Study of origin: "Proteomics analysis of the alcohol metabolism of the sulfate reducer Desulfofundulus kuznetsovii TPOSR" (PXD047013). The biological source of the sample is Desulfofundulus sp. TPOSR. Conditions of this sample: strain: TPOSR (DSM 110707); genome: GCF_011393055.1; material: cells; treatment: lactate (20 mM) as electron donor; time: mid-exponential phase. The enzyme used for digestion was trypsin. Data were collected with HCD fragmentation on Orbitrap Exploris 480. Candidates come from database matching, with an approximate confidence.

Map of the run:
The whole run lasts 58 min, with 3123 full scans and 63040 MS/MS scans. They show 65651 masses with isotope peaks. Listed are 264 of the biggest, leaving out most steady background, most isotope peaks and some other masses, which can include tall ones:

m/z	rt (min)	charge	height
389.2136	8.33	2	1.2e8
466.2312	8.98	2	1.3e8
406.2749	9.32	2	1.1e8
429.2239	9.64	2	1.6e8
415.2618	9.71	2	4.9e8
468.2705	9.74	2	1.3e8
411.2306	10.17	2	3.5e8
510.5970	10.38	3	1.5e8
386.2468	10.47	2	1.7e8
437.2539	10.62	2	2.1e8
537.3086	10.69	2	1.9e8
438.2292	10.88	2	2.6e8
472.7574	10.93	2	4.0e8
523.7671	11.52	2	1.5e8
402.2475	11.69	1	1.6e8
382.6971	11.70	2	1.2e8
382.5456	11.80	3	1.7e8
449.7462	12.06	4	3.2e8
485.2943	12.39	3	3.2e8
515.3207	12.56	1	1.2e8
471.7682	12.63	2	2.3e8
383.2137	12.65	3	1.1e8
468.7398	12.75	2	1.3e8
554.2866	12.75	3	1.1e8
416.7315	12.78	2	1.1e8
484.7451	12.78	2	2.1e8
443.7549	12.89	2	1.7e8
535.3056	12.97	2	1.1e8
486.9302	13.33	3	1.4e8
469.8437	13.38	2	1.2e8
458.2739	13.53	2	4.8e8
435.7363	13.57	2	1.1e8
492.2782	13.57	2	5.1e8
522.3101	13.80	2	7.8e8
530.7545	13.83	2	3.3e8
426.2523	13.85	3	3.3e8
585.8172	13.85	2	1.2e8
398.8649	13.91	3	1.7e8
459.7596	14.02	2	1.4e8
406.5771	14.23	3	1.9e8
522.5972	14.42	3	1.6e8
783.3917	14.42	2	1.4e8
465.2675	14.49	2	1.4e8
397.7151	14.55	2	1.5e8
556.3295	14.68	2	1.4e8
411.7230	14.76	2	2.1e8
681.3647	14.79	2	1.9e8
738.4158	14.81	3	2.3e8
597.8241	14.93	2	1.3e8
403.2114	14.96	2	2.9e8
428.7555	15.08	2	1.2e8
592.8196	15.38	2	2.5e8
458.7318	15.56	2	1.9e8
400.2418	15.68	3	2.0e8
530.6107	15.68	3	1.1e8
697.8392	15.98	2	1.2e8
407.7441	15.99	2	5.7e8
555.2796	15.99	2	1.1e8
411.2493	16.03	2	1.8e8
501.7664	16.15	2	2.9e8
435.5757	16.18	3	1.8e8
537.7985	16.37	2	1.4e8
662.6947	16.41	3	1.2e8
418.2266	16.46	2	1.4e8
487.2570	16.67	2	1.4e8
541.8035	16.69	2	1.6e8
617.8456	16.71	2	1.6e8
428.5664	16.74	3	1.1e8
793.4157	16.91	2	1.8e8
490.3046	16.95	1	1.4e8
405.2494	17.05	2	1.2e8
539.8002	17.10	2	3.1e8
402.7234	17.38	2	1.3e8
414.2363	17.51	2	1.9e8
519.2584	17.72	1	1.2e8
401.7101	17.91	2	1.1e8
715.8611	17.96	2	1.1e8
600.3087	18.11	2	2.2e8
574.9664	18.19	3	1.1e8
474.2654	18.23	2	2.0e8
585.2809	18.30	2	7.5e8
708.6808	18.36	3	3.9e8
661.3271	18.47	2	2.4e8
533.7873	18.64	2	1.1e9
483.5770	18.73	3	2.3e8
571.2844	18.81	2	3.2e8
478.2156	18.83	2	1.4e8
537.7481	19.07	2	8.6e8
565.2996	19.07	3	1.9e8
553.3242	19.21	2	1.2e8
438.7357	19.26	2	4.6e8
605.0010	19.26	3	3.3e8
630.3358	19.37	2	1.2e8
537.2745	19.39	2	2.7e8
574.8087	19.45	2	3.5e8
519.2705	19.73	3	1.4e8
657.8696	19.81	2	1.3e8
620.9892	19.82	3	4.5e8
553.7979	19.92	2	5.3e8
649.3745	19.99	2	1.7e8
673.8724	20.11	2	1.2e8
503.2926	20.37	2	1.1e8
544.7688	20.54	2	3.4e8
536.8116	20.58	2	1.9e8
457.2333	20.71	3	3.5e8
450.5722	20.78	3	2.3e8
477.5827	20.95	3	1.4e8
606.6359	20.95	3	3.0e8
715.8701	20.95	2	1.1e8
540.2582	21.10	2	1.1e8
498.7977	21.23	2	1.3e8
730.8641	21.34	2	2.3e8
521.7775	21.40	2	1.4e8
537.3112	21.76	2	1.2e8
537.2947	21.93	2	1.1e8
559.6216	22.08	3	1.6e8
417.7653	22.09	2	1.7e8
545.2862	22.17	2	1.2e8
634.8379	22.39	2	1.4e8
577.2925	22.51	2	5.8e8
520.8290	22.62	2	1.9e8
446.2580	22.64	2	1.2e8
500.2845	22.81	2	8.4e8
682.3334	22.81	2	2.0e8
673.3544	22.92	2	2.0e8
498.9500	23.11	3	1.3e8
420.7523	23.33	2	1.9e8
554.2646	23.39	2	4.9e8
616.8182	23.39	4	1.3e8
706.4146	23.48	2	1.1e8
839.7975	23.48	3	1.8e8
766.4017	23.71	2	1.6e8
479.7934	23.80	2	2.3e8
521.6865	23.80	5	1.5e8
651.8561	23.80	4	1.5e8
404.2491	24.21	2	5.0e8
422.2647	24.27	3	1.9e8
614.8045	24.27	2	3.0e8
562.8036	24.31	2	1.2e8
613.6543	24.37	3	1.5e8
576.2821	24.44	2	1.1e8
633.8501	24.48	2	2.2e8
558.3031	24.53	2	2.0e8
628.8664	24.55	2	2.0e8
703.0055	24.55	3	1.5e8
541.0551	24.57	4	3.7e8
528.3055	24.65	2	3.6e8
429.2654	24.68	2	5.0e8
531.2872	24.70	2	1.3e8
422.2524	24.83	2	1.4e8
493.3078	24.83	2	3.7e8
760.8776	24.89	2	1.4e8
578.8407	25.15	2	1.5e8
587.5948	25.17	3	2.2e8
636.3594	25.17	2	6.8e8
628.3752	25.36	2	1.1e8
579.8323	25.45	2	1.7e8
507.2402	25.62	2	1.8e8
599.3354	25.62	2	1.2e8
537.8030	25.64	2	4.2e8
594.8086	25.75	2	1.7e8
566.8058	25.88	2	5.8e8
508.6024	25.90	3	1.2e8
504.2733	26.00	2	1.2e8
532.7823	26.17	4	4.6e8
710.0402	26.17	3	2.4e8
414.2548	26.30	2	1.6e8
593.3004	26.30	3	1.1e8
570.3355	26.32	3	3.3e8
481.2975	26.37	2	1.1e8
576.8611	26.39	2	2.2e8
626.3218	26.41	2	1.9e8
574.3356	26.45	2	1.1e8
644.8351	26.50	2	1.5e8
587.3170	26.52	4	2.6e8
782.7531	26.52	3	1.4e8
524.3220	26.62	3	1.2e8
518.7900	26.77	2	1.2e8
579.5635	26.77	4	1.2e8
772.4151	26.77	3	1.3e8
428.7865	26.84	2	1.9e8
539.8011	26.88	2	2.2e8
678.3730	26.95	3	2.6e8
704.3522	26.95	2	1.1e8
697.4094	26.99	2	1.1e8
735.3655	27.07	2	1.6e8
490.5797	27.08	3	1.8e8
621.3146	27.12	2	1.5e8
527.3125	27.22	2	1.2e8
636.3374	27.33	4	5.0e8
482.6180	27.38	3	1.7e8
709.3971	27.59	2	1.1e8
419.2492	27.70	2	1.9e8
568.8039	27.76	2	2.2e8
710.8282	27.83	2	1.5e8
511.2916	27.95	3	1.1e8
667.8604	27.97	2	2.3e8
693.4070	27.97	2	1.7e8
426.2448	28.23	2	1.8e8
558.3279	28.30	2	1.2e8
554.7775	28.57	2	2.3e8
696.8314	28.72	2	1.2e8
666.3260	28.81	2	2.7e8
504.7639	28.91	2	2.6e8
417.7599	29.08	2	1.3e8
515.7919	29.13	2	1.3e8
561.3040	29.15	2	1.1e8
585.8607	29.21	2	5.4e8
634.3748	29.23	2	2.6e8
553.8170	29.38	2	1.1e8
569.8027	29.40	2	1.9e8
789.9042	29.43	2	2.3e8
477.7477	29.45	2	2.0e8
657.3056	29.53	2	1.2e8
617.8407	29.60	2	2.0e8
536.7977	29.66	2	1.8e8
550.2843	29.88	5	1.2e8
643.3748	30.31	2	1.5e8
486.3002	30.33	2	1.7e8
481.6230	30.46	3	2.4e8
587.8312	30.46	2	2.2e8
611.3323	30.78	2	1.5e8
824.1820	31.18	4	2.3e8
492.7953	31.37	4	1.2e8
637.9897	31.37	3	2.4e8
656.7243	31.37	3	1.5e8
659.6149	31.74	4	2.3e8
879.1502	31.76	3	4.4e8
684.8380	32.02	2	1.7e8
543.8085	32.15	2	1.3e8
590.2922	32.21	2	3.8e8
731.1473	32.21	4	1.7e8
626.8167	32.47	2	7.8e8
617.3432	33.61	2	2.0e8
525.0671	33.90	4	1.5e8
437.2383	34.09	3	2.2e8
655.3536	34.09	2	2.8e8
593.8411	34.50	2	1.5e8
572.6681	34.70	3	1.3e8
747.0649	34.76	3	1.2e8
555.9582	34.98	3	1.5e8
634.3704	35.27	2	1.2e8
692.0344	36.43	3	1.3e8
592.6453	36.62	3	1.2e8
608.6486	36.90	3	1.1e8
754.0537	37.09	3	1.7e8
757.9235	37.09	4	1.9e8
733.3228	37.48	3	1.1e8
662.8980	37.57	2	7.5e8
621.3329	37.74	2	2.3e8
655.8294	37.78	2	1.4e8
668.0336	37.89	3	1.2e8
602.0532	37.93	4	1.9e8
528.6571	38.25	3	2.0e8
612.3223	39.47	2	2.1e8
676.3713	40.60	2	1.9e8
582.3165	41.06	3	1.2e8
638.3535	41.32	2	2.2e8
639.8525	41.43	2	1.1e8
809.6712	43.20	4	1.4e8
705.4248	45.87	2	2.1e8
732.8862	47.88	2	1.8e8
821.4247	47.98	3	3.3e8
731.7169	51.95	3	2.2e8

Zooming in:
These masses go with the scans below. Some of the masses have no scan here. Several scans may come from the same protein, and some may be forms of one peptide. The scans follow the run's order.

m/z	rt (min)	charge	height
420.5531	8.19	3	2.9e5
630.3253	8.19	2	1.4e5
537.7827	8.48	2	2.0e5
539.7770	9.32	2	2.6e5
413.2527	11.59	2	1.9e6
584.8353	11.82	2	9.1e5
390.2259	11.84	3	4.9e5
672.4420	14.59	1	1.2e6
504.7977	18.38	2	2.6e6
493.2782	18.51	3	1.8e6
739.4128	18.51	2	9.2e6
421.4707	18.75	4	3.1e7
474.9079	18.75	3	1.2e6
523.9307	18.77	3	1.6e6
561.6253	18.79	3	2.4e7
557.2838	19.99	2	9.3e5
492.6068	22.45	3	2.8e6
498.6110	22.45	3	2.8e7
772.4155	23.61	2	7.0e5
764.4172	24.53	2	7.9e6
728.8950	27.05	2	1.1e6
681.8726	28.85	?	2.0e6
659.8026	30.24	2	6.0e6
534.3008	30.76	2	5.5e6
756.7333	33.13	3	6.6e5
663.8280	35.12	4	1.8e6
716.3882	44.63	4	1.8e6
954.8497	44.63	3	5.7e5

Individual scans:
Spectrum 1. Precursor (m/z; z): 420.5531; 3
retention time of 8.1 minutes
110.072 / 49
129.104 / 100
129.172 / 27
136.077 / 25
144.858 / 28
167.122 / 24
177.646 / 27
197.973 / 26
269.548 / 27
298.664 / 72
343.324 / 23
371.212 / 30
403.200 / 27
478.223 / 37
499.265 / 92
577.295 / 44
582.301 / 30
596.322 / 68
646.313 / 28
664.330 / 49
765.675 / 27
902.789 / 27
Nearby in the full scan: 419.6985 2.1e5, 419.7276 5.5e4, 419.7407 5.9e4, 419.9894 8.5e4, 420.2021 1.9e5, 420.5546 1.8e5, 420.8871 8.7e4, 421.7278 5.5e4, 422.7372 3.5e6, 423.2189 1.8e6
Best hit: KYEGVSPAGSHK
Reliability: good
Also possible: none
Peak labels: 129.104: y1-H2O+, 499.265: y5+, 298.664: y6++, 596.322: y6+, 110.072: immonium H, 664.330: b6+, 577.295: b5+, 478.223: b4+, 646.313: b6-H2O+, 403.200: b3-H2O+, 136.077: immonium Y

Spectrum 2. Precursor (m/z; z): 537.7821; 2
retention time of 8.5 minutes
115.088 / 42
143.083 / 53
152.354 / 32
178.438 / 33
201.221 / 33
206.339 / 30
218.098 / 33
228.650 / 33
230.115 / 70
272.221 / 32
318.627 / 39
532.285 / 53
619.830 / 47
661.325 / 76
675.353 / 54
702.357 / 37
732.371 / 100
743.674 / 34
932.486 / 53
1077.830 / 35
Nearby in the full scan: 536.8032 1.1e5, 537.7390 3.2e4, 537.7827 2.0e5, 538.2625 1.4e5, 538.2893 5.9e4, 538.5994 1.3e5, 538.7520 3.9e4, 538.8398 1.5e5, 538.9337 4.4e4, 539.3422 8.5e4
Best hit: AASLAEDGGRK
Reliability: firm
Also possible: none
Peak labels: 732.371: y7+, 661.325: y6+, 230.115: b3+, 532.285: y5+, 932.486: y9+, 143.083: b2+, 115.088: a2+

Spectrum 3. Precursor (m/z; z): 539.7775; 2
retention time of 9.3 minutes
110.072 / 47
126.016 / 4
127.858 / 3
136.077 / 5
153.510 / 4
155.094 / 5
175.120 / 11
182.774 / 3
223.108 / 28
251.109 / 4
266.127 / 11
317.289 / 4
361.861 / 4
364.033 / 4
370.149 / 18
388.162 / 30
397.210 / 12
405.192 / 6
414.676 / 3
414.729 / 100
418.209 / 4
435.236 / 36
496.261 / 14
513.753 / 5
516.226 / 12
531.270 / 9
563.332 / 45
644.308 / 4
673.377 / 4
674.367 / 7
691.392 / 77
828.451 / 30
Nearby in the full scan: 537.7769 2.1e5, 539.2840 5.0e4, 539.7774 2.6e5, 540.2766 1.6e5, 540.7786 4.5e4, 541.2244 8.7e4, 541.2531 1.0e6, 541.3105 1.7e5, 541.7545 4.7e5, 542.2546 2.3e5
Best hit: SYHQKPYR
Reliability: firm
Also possible: none
Peak labels: 414.729: y6++, 691.392: y5+, 110.072: immonium H, 563.332: y4+, 435.236: y3+, 828.451: y6+, 388.162: b3+, 223.108: a2+, 370.149: b3-H2O+, 496.261: y7++, 516.226: b4+, 266.127: internal-HQ, 175.120: y1+, 674.367: y5-NH3+, 136.077: immonium Y, 418.209: y3-NH3+

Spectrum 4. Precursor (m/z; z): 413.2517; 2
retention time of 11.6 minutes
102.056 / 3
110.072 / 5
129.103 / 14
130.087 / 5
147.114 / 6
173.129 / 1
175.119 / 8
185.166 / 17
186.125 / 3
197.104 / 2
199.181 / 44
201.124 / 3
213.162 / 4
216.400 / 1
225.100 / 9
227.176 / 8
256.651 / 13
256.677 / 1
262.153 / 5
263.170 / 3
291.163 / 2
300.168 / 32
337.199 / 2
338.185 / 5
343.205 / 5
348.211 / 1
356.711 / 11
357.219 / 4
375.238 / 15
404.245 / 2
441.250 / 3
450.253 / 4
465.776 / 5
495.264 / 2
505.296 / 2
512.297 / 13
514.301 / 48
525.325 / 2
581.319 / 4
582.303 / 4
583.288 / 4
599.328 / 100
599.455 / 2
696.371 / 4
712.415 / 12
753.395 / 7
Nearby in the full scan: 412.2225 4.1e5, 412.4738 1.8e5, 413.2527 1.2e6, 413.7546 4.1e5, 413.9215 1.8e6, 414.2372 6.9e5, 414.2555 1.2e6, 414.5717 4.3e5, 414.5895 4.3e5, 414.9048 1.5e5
Best hit: LISHISR
Reliability: firm
Also possible: none
Peak labels: 599.328: y5+, 199.181: a2+, 300.168: y5++, 375.238: y3+, 256.651: y4++, 512.297: y4+, 712.415: y6+, 356.711: y6++, 225.100: internal-SH, 175.119: y1+, 227.176: b2+, 262.153: y2+, 338.185: internal-ISH, 110.072: immonium H, 582.303: y5-NH3+, 581.319: y5-H2O+, 201.124: internal-IS, 404.245: precursor-H2O++, 291.163: y5-H2O++, 197.104: internal-SH-CO, 495.264: y4-NH3+, 173.129: internal-IS-CO

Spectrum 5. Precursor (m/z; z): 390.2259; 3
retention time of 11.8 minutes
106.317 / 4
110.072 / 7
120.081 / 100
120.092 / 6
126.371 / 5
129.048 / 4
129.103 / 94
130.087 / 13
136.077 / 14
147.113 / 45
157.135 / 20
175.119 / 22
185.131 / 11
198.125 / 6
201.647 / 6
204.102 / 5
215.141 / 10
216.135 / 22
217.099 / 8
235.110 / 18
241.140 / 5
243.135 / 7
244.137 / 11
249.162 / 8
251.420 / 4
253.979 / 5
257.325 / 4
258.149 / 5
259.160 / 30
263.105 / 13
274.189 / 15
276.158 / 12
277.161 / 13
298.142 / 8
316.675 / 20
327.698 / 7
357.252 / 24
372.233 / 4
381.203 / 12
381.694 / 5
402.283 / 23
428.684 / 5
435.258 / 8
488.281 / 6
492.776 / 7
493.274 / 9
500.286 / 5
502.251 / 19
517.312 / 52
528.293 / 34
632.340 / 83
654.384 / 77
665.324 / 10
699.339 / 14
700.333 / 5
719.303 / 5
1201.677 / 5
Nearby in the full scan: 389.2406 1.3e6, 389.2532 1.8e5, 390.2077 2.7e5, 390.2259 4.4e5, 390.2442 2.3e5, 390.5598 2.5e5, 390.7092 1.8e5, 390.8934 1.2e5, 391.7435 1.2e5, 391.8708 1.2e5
Best hit: LADSKPAEPLK
Reliability: firm
Also possible: none
Peak labels: 129.103: y1-H2O+, 654.384: y6+, 147.113: y1+, 528.293: y10++, 357.252: y3+, 157.135: a2+, 130.087: y1-NH3+, 185.131: b2+, 435.258: y8++, 298.142: internal-PAE, 492.776: y9++, 327.698: y6++, 258.149: b5++

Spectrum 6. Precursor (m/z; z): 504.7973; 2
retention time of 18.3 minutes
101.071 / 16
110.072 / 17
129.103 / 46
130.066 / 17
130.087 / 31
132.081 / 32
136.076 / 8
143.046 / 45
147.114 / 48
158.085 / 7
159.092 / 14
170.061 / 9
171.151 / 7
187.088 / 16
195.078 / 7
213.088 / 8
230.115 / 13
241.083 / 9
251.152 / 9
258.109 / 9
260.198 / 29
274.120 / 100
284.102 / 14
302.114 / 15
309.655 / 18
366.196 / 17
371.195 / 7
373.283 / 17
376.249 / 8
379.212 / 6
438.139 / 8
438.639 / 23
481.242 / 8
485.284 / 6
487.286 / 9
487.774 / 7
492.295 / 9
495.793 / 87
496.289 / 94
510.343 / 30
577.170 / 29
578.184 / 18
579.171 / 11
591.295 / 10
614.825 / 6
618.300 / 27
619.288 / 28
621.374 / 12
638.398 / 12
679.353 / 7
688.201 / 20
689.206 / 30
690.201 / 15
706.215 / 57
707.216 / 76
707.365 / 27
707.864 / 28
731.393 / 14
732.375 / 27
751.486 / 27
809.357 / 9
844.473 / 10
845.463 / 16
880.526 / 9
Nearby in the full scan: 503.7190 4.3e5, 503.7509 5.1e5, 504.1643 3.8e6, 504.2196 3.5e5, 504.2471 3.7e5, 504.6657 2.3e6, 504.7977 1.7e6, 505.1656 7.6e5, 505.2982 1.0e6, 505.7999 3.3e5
Best hit: WSAPPPILK
Reliability: speculative
Also possible: none
Peak labels: 274.120: b2+, 496.289: precursor-NH3++, 495.793: precursor-H2O++, 147.114: y1+, 129.103: y1-H2O+, 130.087: y1-NH3+, 260.198: y2+, 618.300: b6-H2O+, 373.283: y3+, 731.393: b7-H2O+, 159.092: immonium W, 844.473: b8-H2O+

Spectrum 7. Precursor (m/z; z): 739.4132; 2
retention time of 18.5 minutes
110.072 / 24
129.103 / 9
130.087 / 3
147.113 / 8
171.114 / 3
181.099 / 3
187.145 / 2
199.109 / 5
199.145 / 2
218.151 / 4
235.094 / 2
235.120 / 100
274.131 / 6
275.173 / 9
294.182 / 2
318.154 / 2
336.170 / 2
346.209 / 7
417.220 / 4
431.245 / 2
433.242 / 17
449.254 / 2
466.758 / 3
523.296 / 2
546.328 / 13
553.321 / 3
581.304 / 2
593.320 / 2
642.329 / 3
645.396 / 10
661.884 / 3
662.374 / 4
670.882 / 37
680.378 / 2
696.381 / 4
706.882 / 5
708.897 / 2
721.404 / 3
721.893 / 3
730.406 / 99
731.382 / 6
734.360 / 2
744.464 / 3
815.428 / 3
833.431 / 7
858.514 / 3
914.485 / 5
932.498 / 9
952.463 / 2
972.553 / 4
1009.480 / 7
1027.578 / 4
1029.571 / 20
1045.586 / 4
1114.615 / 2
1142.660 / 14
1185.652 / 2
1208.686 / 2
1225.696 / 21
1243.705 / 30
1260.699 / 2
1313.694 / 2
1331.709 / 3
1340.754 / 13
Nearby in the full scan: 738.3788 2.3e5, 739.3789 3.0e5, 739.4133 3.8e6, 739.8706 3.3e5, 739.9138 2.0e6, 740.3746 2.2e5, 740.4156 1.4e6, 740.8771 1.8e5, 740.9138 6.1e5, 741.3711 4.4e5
Best hit: HPTIGNNVVISAGAK
Reliability: firm
Also possible: none
Peak labels: 235.120: b2+, 730.406: precursor-H2O++, 670.882: y14++, 1243.705: y13+, 110.072: immonium H, 1225.696: y13-H2O+, 1029.571: y11+, 433.242: y5+, 1142.660: y12+, 546.328: y6+, 1340.754: y14+, 645.396: y7+, 275.173: y3+, 129.103: y1-H2O+, 932.498: b9+, 147.113: y1+, 346.209: y4+, 833.431: b8+, 914.485: b9-H2O+, 199.109: internal-PT, 218.151: y2+, 1045.586: b10+, 417.220: b8++, 972.553: y10+, 662.374: y14-NH3++, 1027.578: b10-H2O+, 858.514: y9+, 744.464: y8+, 130.087: y1-NH3+, 466.758: b9++, 815.428: b8-H2O+, 661.884: y14-H2O++, 171.114: internal-IG, 1331.709: b14+, 181.099: internal-PT-H2O, 1313.694: b14-H2O+, 1185.652: b12-H2O+, 336.170: b3+, 734.360: b7+, 1114.615: b11-H2O+, 449.254: b4+, 199.145: internal-VV, 431.245: b4-H2O+, 523.296: b10++, 318.154: b3-H2O+, 593.320: b12-H2O++

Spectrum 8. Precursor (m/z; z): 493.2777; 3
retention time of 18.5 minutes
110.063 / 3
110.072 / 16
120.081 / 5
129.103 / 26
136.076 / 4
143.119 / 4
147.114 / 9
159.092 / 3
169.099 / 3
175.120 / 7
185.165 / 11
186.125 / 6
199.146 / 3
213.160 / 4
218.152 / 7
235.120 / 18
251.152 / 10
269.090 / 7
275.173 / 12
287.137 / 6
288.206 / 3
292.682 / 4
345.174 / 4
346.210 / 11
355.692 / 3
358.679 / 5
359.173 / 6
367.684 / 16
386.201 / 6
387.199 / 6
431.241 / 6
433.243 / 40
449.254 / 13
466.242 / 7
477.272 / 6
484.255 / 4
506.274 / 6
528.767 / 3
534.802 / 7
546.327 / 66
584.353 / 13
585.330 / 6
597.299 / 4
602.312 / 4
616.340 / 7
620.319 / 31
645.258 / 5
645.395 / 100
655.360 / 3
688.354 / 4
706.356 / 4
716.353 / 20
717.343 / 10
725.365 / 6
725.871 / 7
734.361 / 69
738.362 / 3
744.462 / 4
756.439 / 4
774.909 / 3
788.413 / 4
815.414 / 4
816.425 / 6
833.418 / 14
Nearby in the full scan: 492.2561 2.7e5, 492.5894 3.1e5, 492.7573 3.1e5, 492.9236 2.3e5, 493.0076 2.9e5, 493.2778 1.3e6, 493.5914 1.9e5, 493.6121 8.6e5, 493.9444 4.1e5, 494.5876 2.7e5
Same neutral mass as scan 7, in a different charge state and at about the same time. Shared peaks include scan 7's y1+, y2+, y3+, y4+, y5+, y6+, y7+ and y8+.
Best hit: HPTIGNNVVISAGAK
Reliability: firm
Also possible: none
Peak labels: 645.395: y7+, 734.361: b7+, 546.327: y6+, 433.243: y5+, 620.319: b6+, 129.103: y1-H2O+, 716.353: b7-H2O+, 235.120: b2+, 110.072: immonium H, 367.684: b7++, 449.254: b4+, 275.173: y3+, 346.210: y4+, 185.165: internal-VI-CO, 717.343: b7-NH3+, 147.114: y1+, 218.152: y2+, 359.173: b7-NH3++, 506.274: b5+, 431.241: b4-H2O+, 287.137: internal-SAGA, 358.679: b7-H2O++, 602.312: b6-H2O+, 815.414: b8-H2O+, 213.160: internal-VI, 597.299: internal-PTIGNN, 744.462: y8+, 199.146: internal-VV

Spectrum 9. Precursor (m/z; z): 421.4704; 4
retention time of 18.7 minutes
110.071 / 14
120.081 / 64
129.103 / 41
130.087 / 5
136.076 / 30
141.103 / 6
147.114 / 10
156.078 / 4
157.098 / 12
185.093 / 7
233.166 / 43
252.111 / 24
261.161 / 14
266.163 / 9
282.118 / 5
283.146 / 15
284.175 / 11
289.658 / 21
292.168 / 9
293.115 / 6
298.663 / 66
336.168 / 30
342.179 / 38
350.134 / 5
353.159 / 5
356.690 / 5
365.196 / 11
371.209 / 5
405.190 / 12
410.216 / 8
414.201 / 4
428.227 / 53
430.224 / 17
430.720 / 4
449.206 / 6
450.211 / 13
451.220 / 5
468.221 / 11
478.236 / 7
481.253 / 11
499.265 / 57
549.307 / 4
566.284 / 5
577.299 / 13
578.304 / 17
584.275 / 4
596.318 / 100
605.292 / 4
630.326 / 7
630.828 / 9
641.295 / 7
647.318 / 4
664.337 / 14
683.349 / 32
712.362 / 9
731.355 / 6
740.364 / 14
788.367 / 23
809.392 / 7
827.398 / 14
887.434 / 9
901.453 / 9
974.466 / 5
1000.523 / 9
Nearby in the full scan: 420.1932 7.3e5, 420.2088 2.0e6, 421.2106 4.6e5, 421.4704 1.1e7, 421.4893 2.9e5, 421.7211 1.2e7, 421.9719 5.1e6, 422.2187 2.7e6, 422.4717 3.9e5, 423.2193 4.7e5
Compared with scan 1, the neutral mass is about 423.22 Da heavier. Shared peaks include scan 1's y5+, y6+ and y6++. Moved by the same mass: that scan's b4+ to 901.453 (b7+ here), b5+ to 1000.523 (b8+ here).
Best hit: IFYKYEGVSPAGSHK
Reliability: firm
Also possible: none
Peak labels: 596.318: y6+, 298.663: y6++, 120.081: immonium F, 499.265: y5+, 428.227: y4+, 233.166: a2+, 129.103: y1-H2O+, 342.179: y7++, 683.349: y7+, 136.076: immonium Y, 289.658: y6-H2O++, 578.304: y6-H2O+, 261.161: b2+, 110.071: immonium H, 827.398: b6-NH3+, 450.211: internal-PAGSH, 157.098: internal-GV, 284.175: y2+, 481.253: y5-H2O+, 147.114: y1+, 901.453: b7+, 630.828: y12++ isotope, 266.163: y2-H2O+, 292.168: internal-YK, 1000.523: b8+, 410.216: y4-H2O+, 630.326: y12++, 185.093: internal-SP, 449.206: internal-YEGV, 293.115: internal-YE, 350.134: internal-YEG, 371.209: y3+, 130.087: y1-NH3+, 353.159: internal-AGSH, 566.284: y11++, 584.275: internal-YKYE, 414.201: b6-NH3++

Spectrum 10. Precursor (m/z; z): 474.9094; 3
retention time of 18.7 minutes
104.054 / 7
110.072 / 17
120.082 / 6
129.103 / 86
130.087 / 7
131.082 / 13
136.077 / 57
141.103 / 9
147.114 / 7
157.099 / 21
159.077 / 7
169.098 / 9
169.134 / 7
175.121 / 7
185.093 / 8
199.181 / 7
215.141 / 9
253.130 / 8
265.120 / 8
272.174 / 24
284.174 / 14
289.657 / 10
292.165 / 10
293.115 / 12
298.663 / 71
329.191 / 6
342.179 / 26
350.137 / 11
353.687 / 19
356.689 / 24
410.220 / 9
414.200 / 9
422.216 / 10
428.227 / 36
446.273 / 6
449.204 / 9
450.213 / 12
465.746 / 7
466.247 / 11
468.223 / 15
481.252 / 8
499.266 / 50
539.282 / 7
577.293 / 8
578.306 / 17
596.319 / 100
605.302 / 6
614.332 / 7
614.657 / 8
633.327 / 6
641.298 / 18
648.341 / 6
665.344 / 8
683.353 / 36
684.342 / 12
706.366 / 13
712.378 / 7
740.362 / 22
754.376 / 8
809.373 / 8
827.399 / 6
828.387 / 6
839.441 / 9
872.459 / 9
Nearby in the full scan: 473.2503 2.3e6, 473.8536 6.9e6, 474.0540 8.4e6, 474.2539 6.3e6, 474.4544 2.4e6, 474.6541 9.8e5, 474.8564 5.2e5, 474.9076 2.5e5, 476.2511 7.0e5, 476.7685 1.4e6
Relative to scan 1, the neutral mass is about 163.07 Da heavier. Shared peaks include scan 1's y5+, y6+ and y6++. Moved by the same mass: that scan's b4+ to 641.298 (b5+ here), b5+ to 740.362 (b6+ here), b6+ to 827.399 (b7+ here).
Best hit: YKYEGVSPAGSHK
Reliability: firm
Also possible: none
Peak labels: 596.319: y6+, 129.103: y1-H2O+, 298.663: y6++, 136.077: immonium Y, 499.266: y5+, 428.227: y4+, 683.353: y7+, 342.179: y7++, 740.362: b6+, 157.099: internal-GV, 641.298: b5+, 110.072: immonium H, 578.306: y6-H2O+, 284.174: y2+, 450.213: internal-PAGSH, 293.115: internal-YE, 350.137: internal-YEG, 292.165: b2+, 289.657: y6-H2O++, 410.220: y4-H2O+, 839.441: y9+, 414.200: b7++, 449.204: internal-YEGV, 169.098: internal-PA, 141.103: internal-PA-CO, 185.093: internal-SP, 665.344: y7-H2O+, 481.252: y5-H2O+, 265.120: internal-YE-CO, 147.114: y1+, 130.087: y1-NH3+, 827.399: b7+

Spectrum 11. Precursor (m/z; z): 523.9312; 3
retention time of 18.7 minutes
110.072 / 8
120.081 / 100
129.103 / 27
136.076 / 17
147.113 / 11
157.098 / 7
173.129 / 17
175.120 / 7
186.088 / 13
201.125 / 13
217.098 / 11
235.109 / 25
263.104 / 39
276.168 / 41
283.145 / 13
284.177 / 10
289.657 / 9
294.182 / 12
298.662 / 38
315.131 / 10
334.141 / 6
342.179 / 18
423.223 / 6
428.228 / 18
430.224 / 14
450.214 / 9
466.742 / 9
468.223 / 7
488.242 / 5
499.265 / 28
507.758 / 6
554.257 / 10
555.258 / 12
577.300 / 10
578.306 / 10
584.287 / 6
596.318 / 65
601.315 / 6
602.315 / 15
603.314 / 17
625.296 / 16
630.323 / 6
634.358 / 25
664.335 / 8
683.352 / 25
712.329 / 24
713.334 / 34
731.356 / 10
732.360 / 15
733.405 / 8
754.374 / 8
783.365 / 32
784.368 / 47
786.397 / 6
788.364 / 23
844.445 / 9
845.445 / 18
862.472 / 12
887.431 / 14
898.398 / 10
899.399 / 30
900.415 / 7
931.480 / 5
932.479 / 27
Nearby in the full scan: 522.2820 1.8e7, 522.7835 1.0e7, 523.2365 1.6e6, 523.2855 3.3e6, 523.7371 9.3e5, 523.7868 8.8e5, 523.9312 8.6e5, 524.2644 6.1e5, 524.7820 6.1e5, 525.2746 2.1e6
Relative to scan 9, this peptide measures about 113.08 Da lighter. The two peak together, so the shorter may have broken off the longer in the ion source. The peaks in common include that scan's y2+, y4+, y5+, y6+, y6++, y7+, y7++ and y12++. Shifted by that mass: that scan's b7+ to 788.364 (b6+ here), b8+ to 887.431 (b7+ here).
Best hit: FYKYEGVSPAGSHK
Reliability: firm
Also possible: none
Peak labels: 120.081: immonium F, 596.318: y6+, 298.662: y6++, 713.334: b5-H2O+, 499.265: y5+, 129.103: y1-H2O+, 683.352: y7+, 788.364: b6+, 428.228: y4+, 342.179: y7++, 136.076: immonium Y, 887.431: b7+, 283.145: a2+, 147.113: y1+, 578.306: y6-H2O+, 284.177: y2+, 450.214: internal-PAGSH, 289.657: y6-H2O++, 110.072: immonium H, 157.098: internal-GV, 584.287: b4-H2O+, 630.323: y12++

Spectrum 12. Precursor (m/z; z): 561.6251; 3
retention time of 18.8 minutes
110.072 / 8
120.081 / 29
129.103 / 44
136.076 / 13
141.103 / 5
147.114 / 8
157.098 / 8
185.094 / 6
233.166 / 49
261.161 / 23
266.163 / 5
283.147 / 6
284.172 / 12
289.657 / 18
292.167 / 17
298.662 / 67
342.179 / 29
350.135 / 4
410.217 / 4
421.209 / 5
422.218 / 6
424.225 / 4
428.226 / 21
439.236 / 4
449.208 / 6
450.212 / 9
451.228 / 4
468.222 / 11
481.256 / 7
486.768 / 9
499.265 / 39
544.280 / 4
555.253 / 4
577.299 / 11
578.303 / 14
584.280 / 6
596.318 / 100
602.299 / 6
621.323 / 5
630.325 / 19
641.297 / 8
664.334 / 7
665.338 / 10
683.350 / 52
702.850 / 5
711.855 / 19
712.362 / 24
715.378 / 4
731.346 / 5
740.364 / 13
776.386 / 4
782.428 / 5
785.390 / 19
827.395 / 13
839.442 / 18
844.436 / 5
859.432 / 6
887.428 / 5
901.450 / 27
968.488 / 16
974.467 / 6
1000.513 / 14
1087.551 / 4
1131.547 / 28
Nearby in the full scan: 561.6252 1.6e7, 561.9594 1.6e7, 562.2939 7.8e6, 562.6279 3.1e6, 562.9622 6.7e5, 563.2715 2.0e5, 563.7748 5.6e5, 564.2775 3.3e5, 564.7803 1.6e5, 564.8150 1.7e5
Same neutral mass as scan 9, at another charge and at about the same time. Recurring here: scan 9's y2+, y4+, y5+, y6+, y6++, y7+, y7++ and y12++.
Best hit: IFYKYEGVSPAGSHK
Reliability: firm
Also possible: none
Peak labels: 596.318: y6+, 298.662: y6++, 683.350: y7+, 233.166: a2+, 129.103: y1-H2O+, 499.265: y5+, 342.179: y7++, 120.081: immonium F, 1131.547: y11+, 901.450: b7+, 712.362: y13++ isotope, 261.161: b2+, 428.226: y4+, 785.390: y14++, 711.855: y13++, 630.325: y12++, 839.442: y9+, 289.657: y6-H2O++, 292.167: internal-YK, 968.488: y10+, 578.303: y6-H2O+, 1000.513: b8+, 827.395: b6-NH3+, 136.076: immonium Y, 284.172: y2+, 665.338: y7-H2O+, 450.212: internal-PAGSH, 157.098: internal-GV, 110.072: immonium H, 147.114: y1+, 481.256: y5-H2O+, 602.299: internal-FYKY, 185.094: internal-SP, 449.208: internal-YEGV, 421.209: internal-KYE, 266.163: y2-H2O+, 702.850: y13-H2O++, 844.436: b6+, 621.323: y12-H2O++, 1087.551: b9+, 350.135: internal-YEG, 544.280: b9++, 715.378: b5+, 424.225: b3+, 451.228: b7++, 439.236: internal-FYK, 776.386: y14-H2O++, 410.217: y4-H2O+

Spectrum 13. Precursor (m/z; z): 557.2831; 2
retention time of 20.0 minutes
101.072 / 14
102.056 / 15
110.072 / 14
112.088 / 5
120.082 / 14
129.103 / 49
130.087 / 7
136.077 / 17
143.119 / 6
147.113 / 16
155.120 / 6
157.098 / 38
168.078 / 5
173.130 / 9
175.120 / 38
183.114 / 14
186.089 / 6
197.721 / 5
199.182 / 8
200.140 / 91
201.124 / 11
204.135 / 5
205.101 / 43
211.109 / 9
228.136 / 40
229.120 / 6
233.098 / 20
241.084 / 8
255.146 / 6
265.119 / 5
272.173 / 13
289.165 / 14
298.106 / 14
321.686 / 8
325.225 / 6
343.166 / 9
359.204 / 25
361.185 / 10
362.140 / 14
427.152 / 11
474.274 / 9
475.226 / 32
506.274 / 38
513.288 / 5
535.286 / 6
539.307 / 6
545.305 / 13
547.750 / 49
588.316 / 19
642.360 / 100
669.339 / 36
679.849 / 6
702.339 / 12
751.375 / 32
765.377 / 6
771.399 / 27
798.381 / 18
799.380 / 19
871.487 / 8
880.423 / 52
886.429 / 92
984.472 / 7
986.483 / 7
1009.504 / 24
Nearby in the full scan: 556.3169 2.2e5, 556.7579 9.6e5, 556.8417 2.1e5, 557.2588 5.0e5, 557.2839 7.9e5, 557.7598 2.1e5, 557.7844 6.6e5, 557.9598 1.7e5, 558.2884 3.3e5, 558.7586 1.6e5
Best hit: NLDEPALADR
Reliability: firm
Also possible: none
Peak labels: 642.360: y6+, 886.429: y8+, 200.140: a2+, 228.136: b2+, 175.120: y1+, 771.399: y7+, 102.056: immonium E, 545.305: y5+, 361.185: y3+, 474.274: y4+, 211.109: b2-NH3+, 343.166: b3+, 321.686: y6++, 112.088: immonium R-NH3
Apparently also in the isolation window: TMEYLGENR (2+), giving 233.098: b2+, 289.165: y2+, 362.140: b3+, 475.226: y4+, 588.316: y5+, 751.375: y6+, 880.423: y7+

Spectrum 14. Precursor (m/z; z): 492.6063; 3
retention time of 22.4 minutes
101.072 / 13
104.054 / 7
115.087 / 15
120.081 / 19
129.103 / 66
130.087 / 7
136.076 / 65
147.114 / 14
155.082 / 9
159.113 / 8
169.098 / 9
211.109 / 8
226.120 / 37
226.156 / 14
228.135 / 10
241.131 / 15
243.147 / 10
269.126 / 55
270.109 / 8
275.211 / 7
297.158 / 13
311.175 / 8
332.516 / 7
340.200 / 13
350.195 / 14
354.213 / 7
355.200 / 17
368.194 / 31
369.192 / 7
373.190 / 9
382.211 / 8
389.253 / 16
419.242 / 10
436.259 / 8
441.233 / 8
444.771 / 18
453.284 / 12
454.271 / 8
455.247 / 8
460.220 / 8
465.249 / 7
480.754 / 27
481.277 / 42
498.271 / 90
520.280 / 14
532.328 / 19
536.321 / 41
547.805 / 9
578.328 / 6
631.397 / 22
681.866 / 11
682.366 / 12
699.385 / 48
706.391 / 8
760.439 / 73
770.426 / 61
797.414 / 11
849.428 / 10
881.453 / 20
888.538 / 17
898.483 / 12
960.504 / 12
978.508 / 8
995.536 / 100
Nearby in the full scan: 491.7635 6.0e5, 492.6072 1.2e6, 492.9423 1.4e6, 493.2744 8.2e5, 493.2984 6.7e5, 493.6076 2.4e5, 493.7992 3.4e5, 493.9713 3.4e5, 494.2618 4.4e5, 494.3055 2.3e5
Best hit: LNT(-h2o)AVPQAYFNKK
Reliability: good
Also possible: none
Peak labels: 995.536: y8+, 498.271: y8++, 129.103: y1-H2O+, 136.076: immonium Y, 770.426: y6+, 269.126: internal-NT(-h2o)A, 699.385: y5+, 481.277: b5+, 536.321: y4+, 226.120: internal-PQ, 368.194: internal-NT(-h2o)AV, 881.453: y7-NH3+, 120.081: immonium F, 389.253: y3+, 350.195: y5++, 147.114: y1+, 297.158: internal-PQA, 101.072: immonium Q, 453.284: a5+, 898.483: y7+, 682.366: y5-NH3+, 681.866: y12++, 243.147: internal-NK, 228.135: b2+, 547.805: y9++, 155.082: internal-T(-h2o)A, 706.391: b7+, 460.220: internal-PQAY, 211.109: b2-NH3+, 311.175: b3+, 978.508: y8-NH3+, 382.211: b4+, 441.233: y7-NH3++, 275.211: y2+, 354.213: a4+, 130.087: y1-NH3+, 578.328: b6+

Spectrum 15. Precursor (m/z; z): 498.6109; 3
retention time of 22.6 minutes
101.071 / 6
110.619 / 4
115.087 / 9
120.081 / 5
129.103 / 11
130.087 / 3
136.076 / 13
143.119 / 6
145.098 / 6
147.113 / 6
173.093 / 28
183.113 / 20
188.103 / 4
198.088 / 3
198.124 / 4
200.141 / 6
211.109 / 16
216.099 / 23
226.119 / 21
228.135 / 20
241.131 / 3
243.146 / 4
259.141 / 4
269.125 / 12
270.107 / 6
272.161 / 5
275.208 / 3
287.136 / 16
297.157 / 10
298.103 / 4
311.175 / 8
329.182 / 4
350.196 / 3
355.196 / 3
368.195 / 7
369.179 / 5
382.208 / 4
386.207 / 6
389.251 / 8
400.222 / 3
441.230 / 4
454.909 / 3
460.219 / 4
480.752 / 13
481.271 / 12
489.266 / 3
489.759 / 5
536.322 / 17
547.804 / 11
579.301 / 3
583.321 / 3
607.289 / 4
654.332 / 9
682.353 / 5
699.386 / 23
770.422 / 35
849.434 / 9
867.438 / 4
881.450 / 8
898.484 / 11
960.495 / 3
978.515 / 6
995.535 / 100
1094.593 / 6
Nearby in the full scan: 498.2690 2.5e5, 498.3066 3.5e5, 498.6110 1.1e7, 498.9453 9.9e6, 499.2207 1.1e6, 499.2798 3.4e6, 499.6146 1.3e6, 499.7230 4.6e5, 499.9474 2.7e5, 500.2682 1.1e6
Against scan 14, the neutral mass is about 18.01 Da heavier. Recurring here: that scan's y3+, y4+, y5+, y5++, y6+, y7+, y8+ and y9++. Shifted by that mass: that scan's b3+ to 329.182, b4+ to 400.222.
Best hit: LNTAVPQAYFNKK
Reliability: firm
Also possible: none
Peak labels: 995.535: y8+, 770.422: y6+, 173.093: internal-TA, 216.099: internal-NT, 699.386: y5+, 226.119: internal-PQ, 228.135: b2+, 536.322: y4+, 287.136: internal-NTA, 211.109: b2-NH3+, 136.076: immonium Y, 269.125: internal-NTA-H2O, 129.103: y1-H2O+, 547.804: y9++, 898.484: y7+, 297.157: internal-PQA, 881.450: y7-NH3+, 311.175: b3-H2O+, 389.251: y3+, 101.071: immonium Q, 1094.593: y9+, 386.207: internal-NTAV, 145.098: internal-TA-CO, 147.113: y1+, 200.141: a2+, 978.515: y8-NH3+, 272.161: internal-TAV, 489.759: y8-NH3++, 120.081: immonium F, 682.353: y5-NH3+, 198.124: internal-PQ-CO, 188.103: internal-NT-CO, 441.230: y7-NH3++, 607.289: internal-PQAYF, 382.208: b4-H2O+, 460.219: internal-PQAY, 243.146: internal-NK, 329.182: b3+, 350.196: y5++, 198.088: internal-NT-H2O, 275.208: y2+, 583.321: y10++, 130.087: y1-NH3+, 400.222: b4+

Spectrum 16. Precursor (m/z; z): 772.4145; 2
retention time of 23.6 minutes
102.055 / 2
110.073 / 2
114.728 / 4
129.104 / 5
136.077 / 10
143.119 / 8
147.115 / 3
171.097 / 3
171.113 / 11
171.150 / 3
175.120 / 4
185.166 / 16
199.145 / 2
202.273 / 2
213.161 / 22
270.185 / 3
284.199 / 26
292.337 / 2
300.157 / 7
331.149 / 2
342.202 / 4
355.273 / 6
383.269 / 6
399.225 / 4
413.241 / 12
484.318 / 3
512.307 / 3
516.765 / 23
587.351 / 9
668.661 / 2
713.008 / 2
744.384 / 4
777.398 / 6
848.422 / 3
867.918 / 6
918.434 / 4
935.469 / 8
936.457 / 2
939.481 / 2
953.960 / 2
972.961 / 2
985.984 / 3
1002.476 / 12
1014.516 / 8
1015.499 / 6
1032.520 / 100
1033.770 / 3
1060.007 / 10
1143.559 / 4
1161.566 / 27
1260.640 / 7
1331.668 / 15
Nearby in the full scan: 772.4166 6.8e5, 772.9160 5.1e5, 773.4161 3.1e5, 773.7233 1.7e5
Best hit: LVAVEPSAC(pam)P(ox)TLTR
Reliability: fair
Also possible: none
Peak labels: 1032.520: y9+, 1161.566: y10+, 284.199: b3+, 516.765: y9++, 213.161: b2+, 185.166: a2+, 1331.668: y12+, 171.113: internal-VA, 935.469: y8+, 143.119: internal-VA-CO, 1014.516: y9-H2O+, 300.157: internal-AVE, 1260.640: y11+, 1015.499: y9-NH3+, 355.273: a4+, 383.269: b4+, 777.398: y6+, 399.225: internal-VAVE, 918.434: y8-NH3+, 175.120: y1+, 1143.559: y10-H2O+, 484.318: a5+, 512.307: b5+, 270.185: internal-VAV, 102.055: immonium E

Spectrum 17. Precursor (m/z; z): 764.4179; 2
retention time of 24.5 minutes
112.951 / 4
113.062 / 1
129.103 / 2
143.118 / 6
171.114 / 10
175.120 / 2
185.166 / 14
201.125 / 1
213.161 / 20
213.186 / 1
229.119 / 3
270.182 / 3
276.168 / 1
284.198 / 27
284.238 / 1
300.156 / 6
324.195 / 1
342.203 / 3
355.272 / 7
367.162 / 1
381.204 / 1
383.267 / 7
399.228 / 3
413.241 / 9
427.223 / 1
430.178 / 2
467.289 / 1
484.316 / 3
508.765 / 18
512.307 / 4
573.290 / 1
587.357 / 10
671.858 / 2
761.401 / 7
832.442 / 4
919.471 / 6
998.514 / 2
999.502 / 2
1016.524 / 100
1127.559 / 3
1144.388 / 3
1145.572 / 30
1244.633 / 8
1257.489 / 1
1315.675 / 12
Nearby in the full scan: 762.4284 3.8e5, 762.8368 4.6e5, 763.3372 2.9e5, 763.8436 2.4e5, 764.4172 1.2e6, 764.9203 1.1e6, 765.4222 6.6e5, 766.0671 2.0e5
Best hit: LVAVEPSAC(pam)PTLTR
Reliability: firm
Also possible: none
Peak labels: 1016.524: y9+, 1145.572: y10+, 284.198: b3+, 213.161: b2+, 508.765: y9++, 185.166: a2+, 1315.675: y12+, 171.114: internal-VA, 587.357: y5+, 413.241: internal-PTLT, 1244.633: y11+, 383.267: b4+, 355.272: a4+, 761.401: y6+, 143.118: internal-VA-CO, 919.471: y8+, 300.156: internal-AVE, 832.442: y7+, 512.307: b5+, 1127.559: y10-H2O+, 399.228: internal-VAVE, 270.182: internal-VAV, 229.119: internal-VE, 484.316: a5+, 999.502: y9-NH3+, 175.120: y1+, 430.178: internal-PSAC(pam), 998.514: y9-H2O+, 573.290: y10++, 276.168: y2+, 201.125: internal-VE-CO

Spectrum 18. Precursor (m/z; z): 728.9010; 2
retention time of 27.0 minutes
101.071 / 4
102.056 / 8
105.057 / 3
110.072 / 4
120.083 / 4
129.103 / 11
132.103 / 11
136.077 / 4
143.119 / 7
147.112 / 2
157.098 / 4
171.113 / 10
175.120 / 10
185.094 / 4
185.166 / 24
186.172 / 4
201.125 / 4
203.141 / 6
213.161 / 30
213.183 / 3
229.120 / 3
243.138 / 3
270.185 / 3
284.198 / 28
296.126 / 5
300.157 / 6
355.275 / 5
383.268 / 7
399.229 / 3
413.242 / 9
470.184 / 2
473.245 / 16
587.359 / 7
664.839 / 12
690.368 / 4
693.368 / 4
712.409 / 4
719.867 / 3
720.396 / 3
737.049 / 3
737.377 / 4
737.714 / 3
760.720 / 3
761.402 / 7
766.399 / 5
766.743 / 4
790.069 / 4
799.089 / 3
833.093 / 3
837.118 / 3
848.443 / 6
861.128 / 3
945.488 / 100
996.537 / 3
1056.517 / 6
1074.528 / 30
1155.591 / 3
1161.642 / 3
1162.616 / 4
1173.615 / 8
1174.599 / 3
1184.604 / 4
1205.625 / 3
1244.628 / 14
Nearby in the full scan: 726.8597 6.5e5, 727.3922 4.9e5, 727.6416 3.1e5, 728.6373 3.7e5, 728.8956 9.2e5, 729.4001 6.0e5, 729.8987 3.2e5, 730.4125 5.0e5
Relative to scan 17, this peptide measures about 71.03 Da lighter. Shared peaks include that scan's b2+, b3+, b4+, y1+ and y5+. Shifted by that mass, divided by the ion's charge: that scan's y6+ to 690.368, y7+ to 761.402, y8+ to 848.443, y9+ to 945.488, y9++ to 473.245.
Best hit: LVAVEPSACPTLTR
Reliability: firm
Also possible: none
Peak labels: 945.488: y9+, 213.161: b2+, 1074.528: y10+, 284.198: b3+, 185.166: a2+, 473.245: y9++, 1244.628: y12+, 171.113: internal-VA, 175.120: y1+, 413.242: internal-PTLT, 102.056: immonium E, 1173.615: y11+, 143.119: internal-VA-CO, 761.402: y7+, 587.359: y5+, 383.268: b4+, 848.443: y8+, 300.157: internal-AVE, 1056.517: y10-H2O+, 355.275: a4+, 201.125: internal-VE-CO, 157.098: internal-PS-CO, 690.368: y6+, 185.094: internal-PS, 399.229: internal-VAVE, 720.396: precursor-NH3++, 229.120: internal-VE, 270.185: internal-VAV, 1155.591: y11-H2O+

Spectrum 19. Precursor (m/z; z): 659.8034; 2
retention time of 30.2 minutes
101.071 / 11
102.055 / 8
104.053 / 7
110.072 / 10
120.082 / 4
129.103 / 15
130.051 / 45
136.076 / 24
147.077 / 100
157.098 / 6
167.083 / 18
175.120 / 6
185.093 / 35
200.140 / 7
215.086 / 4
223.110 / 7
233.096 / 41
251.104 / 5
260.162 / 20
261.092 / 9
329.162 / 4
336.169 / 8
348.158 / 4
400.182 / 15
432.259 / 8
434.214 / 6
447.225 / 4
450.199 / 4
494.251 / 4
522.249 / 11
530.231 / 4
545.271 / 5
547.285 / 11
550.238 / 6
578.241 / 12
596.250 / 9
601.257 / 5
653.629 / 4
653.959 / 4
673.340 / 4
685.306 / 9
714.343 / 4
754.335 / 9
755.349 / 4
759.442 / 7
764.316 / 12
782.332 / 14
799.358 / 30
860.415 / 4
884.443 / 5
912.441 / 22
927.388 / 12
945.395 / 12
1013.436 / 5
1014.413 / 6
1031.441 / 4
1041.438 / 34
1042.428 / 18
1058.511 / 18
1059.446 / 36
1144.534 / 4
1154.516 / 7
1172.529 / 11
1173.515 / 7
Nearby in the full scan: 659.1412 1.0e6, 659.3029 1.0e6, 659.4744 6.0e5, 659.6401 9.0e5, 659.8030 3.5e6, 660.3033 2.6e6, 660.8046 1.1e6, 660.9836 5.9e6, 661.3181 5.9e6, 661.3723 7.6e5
Best hit: EMPTHWYNIQ
Reliability: firm
Also possible: none
Peak labels: 147.077: y1+, 130.051: y1-NH3+, 233.096: a2+, 1059.446: b8+, 1041.438: b8-H2O+, 799.358: internal-PTHWYN, 136.076: immonium Y, 260.162: y2+, 1058.511: y8+, 1042.428: b8-NH3+, 782.332: b6+, 764.316: b6-H2O+, 945.395: b7+, 927.388: b7-H2O+, 578.241: b5-H2O+, 522.249: internal-PTHW, 101.071: immonium Q, 1172.529: b9+, 110.072: immonium H, 596.250: b5+, 754.335: a6+, 261.092: b2+, 102.055: a1+, 336.169: internal-PTH, 104.053: immonium M, 1154.516: b9-H2O+, 601.257: internal-HWYN, 1031.441: a8+, 860.415: y6+, 530.231: b8++, 1144.534: a9+

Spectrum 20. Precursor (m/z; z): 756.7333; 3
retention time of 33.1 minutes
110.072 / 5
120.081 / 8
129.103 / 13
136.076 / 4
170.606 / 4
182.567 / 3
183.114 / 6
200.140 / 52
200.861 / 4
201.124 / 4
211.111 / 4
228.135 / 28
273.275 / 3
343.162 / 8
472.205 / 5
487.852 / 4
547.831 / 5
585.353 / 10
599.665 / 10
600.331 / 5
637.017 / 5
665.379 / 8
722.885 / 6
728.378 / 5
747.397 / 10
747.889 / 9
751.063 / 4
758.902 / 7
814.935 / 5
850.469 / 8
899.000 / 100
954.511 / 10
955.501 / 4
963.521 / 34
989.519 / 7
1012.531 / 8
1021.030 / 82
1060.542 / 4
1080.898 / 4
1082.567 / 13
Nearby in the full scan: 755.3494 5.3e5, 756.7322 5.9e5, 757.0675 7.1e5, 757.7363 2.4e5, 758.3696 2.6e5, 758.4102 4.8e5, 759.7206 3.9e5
Against scan 13, this peptide measures about 1154.63 Da heavier. Recurring here: scan 13's b2+ and b3+. Moved by the same mass, divided by the ion's charge: scan 13's y6++ to 899.000 (y17++ here).
Best hit: NLDEPALADRLAGAFEPQKGR
Reliability: firm
Also possible: none
Peak labels: 899.000: y17++, 1021.030: y19++, 200.140: a2+, 963.521: y18++, 228.135: b2+, 954.511: y18-H2O++, 585.353: y5+, 850.469: y16++, 343.162: b3+, 665.379: y12++, 1012.531: y19-NH3++, 120.081: immonium F, 989.519: y9+, 722.885: y13++, 472.205: b4+, 814.935: y15++, 751.063: precursor-NH3+++, 1060.542: y10+, 211.111: b2-NH3+

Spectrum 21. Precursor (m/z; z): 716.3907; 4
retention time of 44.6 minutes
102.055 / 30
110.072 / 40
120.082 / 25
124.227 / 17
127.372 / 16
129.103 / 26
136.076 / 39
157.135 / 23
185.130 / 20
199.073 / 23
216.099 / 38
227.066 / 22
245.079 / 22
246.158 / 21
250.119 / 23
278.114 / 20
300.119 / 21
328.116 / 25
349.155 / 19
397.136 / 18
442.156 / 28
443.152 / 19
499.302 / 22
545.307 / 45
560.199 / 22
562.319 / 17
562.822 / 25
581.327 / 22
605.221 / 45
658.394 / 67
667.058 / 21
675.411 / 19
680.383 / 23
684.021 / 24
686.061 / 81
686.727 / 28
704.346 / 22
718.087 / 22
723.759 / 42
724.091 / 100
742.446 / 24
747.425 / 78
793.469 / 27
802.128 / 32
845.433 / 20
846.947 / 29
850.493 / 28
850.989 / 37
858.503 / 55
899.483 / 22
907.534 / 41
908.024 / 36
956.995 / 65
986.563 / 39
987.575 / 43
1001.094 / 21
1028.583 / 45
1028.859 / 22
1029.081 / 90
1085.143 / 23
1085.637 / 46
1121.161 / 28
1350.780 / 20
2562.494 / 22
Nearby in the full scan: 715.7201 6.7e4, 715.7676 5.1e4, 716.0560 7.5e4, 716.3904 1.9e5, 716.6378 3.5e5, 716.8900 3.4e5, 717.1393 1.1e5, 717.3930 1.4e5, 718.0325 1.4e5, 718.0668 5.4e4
Best hit: EDTNYALGSVLNHVLLHQTVIGLEAR
Reliability: firm
Also possible: none
Peak labels: 724.091: y20+++ isotope, 1029.081: y19++ isotope, 686.061: y19+++, 747.425: y21+++, 658.394: y6+, 858.503: y8+, 1085.637: y20++ isotope, 1028.583: y19++, 605.221: b5-H2O+, 545.307: y5+, 987.575: y9+ isotope, 723.759: y20+++, 110.072: immonium H, 986.563: y9+, 136.076: immonium Y, 216.099: internal-TN, 850.989: y15++ isotope, 102.055: a1+, 442.156: b4-H2O+, 850.493: y15++, 793.469: y14++, 328.116: b3-H2O+, 250.119: internal-NY-CO, 157.135: internal-AL-CO, 1085.143: y20++, 227.066: b2-H2O+, 245.079: b2+, 246.158: y2+, 667.058: y18+++, 278.114: internal-NY, 185.130: internal-AL, 675.411: y12++, 349.155: internal-NYA, 443.152: b4-NH3+, 562.319: y10++

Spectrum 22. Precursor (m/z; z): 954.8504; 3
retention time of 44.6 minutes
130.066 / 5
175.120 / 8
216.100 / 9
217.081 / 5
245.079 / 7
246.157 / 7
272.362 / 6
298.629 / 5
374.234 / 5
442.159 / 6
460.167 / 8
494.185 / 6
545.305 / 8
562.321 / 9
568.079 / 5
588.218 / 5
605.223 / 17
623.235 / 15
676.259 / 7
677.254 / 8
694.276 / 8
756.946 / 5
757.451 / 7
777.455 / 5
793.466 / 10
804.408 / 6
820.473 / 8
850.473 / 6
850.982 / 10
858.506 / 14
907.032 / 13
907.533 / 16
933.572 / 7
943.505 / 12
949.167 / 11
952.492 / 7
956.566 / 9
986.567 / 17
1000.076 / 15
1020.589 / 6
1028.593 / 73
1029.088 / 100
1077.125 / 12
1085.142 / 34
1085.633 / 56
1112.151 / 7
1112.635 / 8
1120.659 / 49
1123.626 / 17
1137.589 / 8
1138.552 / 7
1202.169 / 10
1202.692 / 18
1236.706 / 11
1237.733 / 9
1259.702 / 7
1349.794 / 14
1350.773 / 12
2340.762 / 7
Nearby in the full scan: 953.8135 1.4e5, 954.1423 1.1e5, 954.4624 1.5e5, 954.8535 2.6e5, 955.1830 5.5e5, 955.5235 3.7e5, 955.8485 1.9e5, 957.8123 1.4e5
The same neutral mass as scan 21, at another charge and at about the same time. The peaks in common include that scan's y2+, y5+, y8+, y9+, y10++, y14++, y19++ and y20++.
Best hit: EDTNYALGSVLNHVLLHQTVIGLEAR
Reliability: firm
Also possible: none
Peak labels: 1029.088: y19++ isotope, 1028.593: y19++, 1120.659: y21++, 1085.142: y20++, 986.567: y9+, 605.223: b5-H2O+, 1123.626: y10+, 907.533: y16++ isotope, 1000.076: y18++, 623.235: b5+, 858.506: y8+, 1349.794: y12+, 907.032: y16++, 949.167: precursor-NH3+++, 1236.706: y11+, 1202.169: y22++, 793.466: y14++, 850.982: y15++ isotope, 562.321: y10++, 956.566: y17++, 216.100: internal-TN, 677.254: b6-NH3+, 460.167: b4+, 175.120: y1+, 694.276: b6+, 545.305: y5+, 1112.151: y21-NH3++, 245.079: b2+, 246.157: y2+, 757.451: y7+, 676.259: b6-H2O+, 442.159: b4-H2O+, 850.473: y15++, 217.081: a2+

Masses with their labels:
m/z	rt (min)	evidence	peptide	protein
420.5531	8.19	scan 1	KYEGVSPAGSHK	trpB
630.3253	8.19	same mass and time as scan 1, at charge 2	KYEGVSPAGSHK	trpB
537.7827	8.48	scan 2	AASLAEDGGRK	Methyl-accepting chemotaxis protein (A0A1M6AJZ8)
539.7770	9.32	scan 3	SYHQKPYR	trpB
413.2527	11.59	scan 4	LISHISR	Serine acetyltransferase (A0A1M6G3C2)
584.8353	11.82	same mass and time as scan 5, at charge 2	LADSKPAEPLK	Serine acetyltransferase (A0A1M6G3C2)
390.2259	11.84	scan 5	LADSKPAEPLK	Serine acetyltransferase (A0A1M6G3C2)
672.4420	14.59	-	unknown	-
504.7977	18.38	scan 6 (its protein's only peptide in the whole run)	WSAPPPILK (only a guess)	Radical SAM protein (A0A6N7IMF7), if the peptide is right (rests on one peptide)
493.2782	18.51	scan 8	HPTIGNNVVISAGAK	Serine acetyltransferase (A0A1M6G3C2)
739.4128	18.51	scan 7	HPTIGNNVVISAGAK	Serine acetyltransferase (A0A1M6G3C2)
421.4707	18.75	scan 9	IFYKYEGVSPAGSHK	trpB
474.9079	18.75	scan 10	YKYEGVSPAGSHK	trpB
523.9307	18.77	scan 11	FYKYEGVSPAGSHK	trpB
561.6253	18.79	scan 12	IFYKYEGVSPAGSHK	trpB
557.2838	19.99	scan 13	NLDEPALADR	dacA
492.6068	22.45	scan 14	LNT(-h2o)AVPQAYFNKK	trpB
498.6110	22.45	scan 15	LNTAVPQAYFNKK	trpB
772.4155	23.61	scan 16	LVAVEPSAC(pam)P(ox)TLTR (uncertain)	trpB, if the peptide is right
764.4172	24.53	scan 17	LVAVEPSAC(pam)PTLTR	trpB
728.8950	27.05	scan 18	LVAVEPSACPTLTR	trpB
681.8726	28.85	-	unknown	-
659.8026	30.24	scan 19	EMPTHWYNIQ	trpB
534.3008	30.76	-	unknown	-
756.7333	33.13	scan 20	NLDEPALADRLAGAFEPQKGR	dacA
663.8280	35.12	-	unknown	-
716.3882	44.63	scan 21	EDTNYALGSVLNHVLLHQTVIGLEAR	trpB
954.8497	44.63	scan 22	EDTNYALGSVLNHVLLHQTVIGLEAR	trpB

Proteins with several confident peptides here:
- Scans 1, 3, 9, 10, 11, 12, 14, 15, 17, 18, 19, 21 and 22: 9 peptides of Tryptophan synthase beta chain (trpB, A0A1M6HEH4, Desulfofundulus thermosubterraneus). These scans cover residues 12-21, 98-125, 163-170, 221-246 and 289-302 of its 454 residues. Scan 16 may belong here too.
- Scans 4, 5, 7 and 8: 3 peptides of Serine acetyltransferase (SAMN02745219_01609, A0A1M6G3C2, Desulfofundulus thermosubterraneus). These scans cover residues 55-61, 117-131 and 219-229 of its 244 residues.
- Scans 13 and 20: 2 peptides of Diadenylate cyclase (dacA, A0A1M6E4L7, Desulfofundulus thermosubterraneus). These scans cover residues 243-263 of its 273 residues.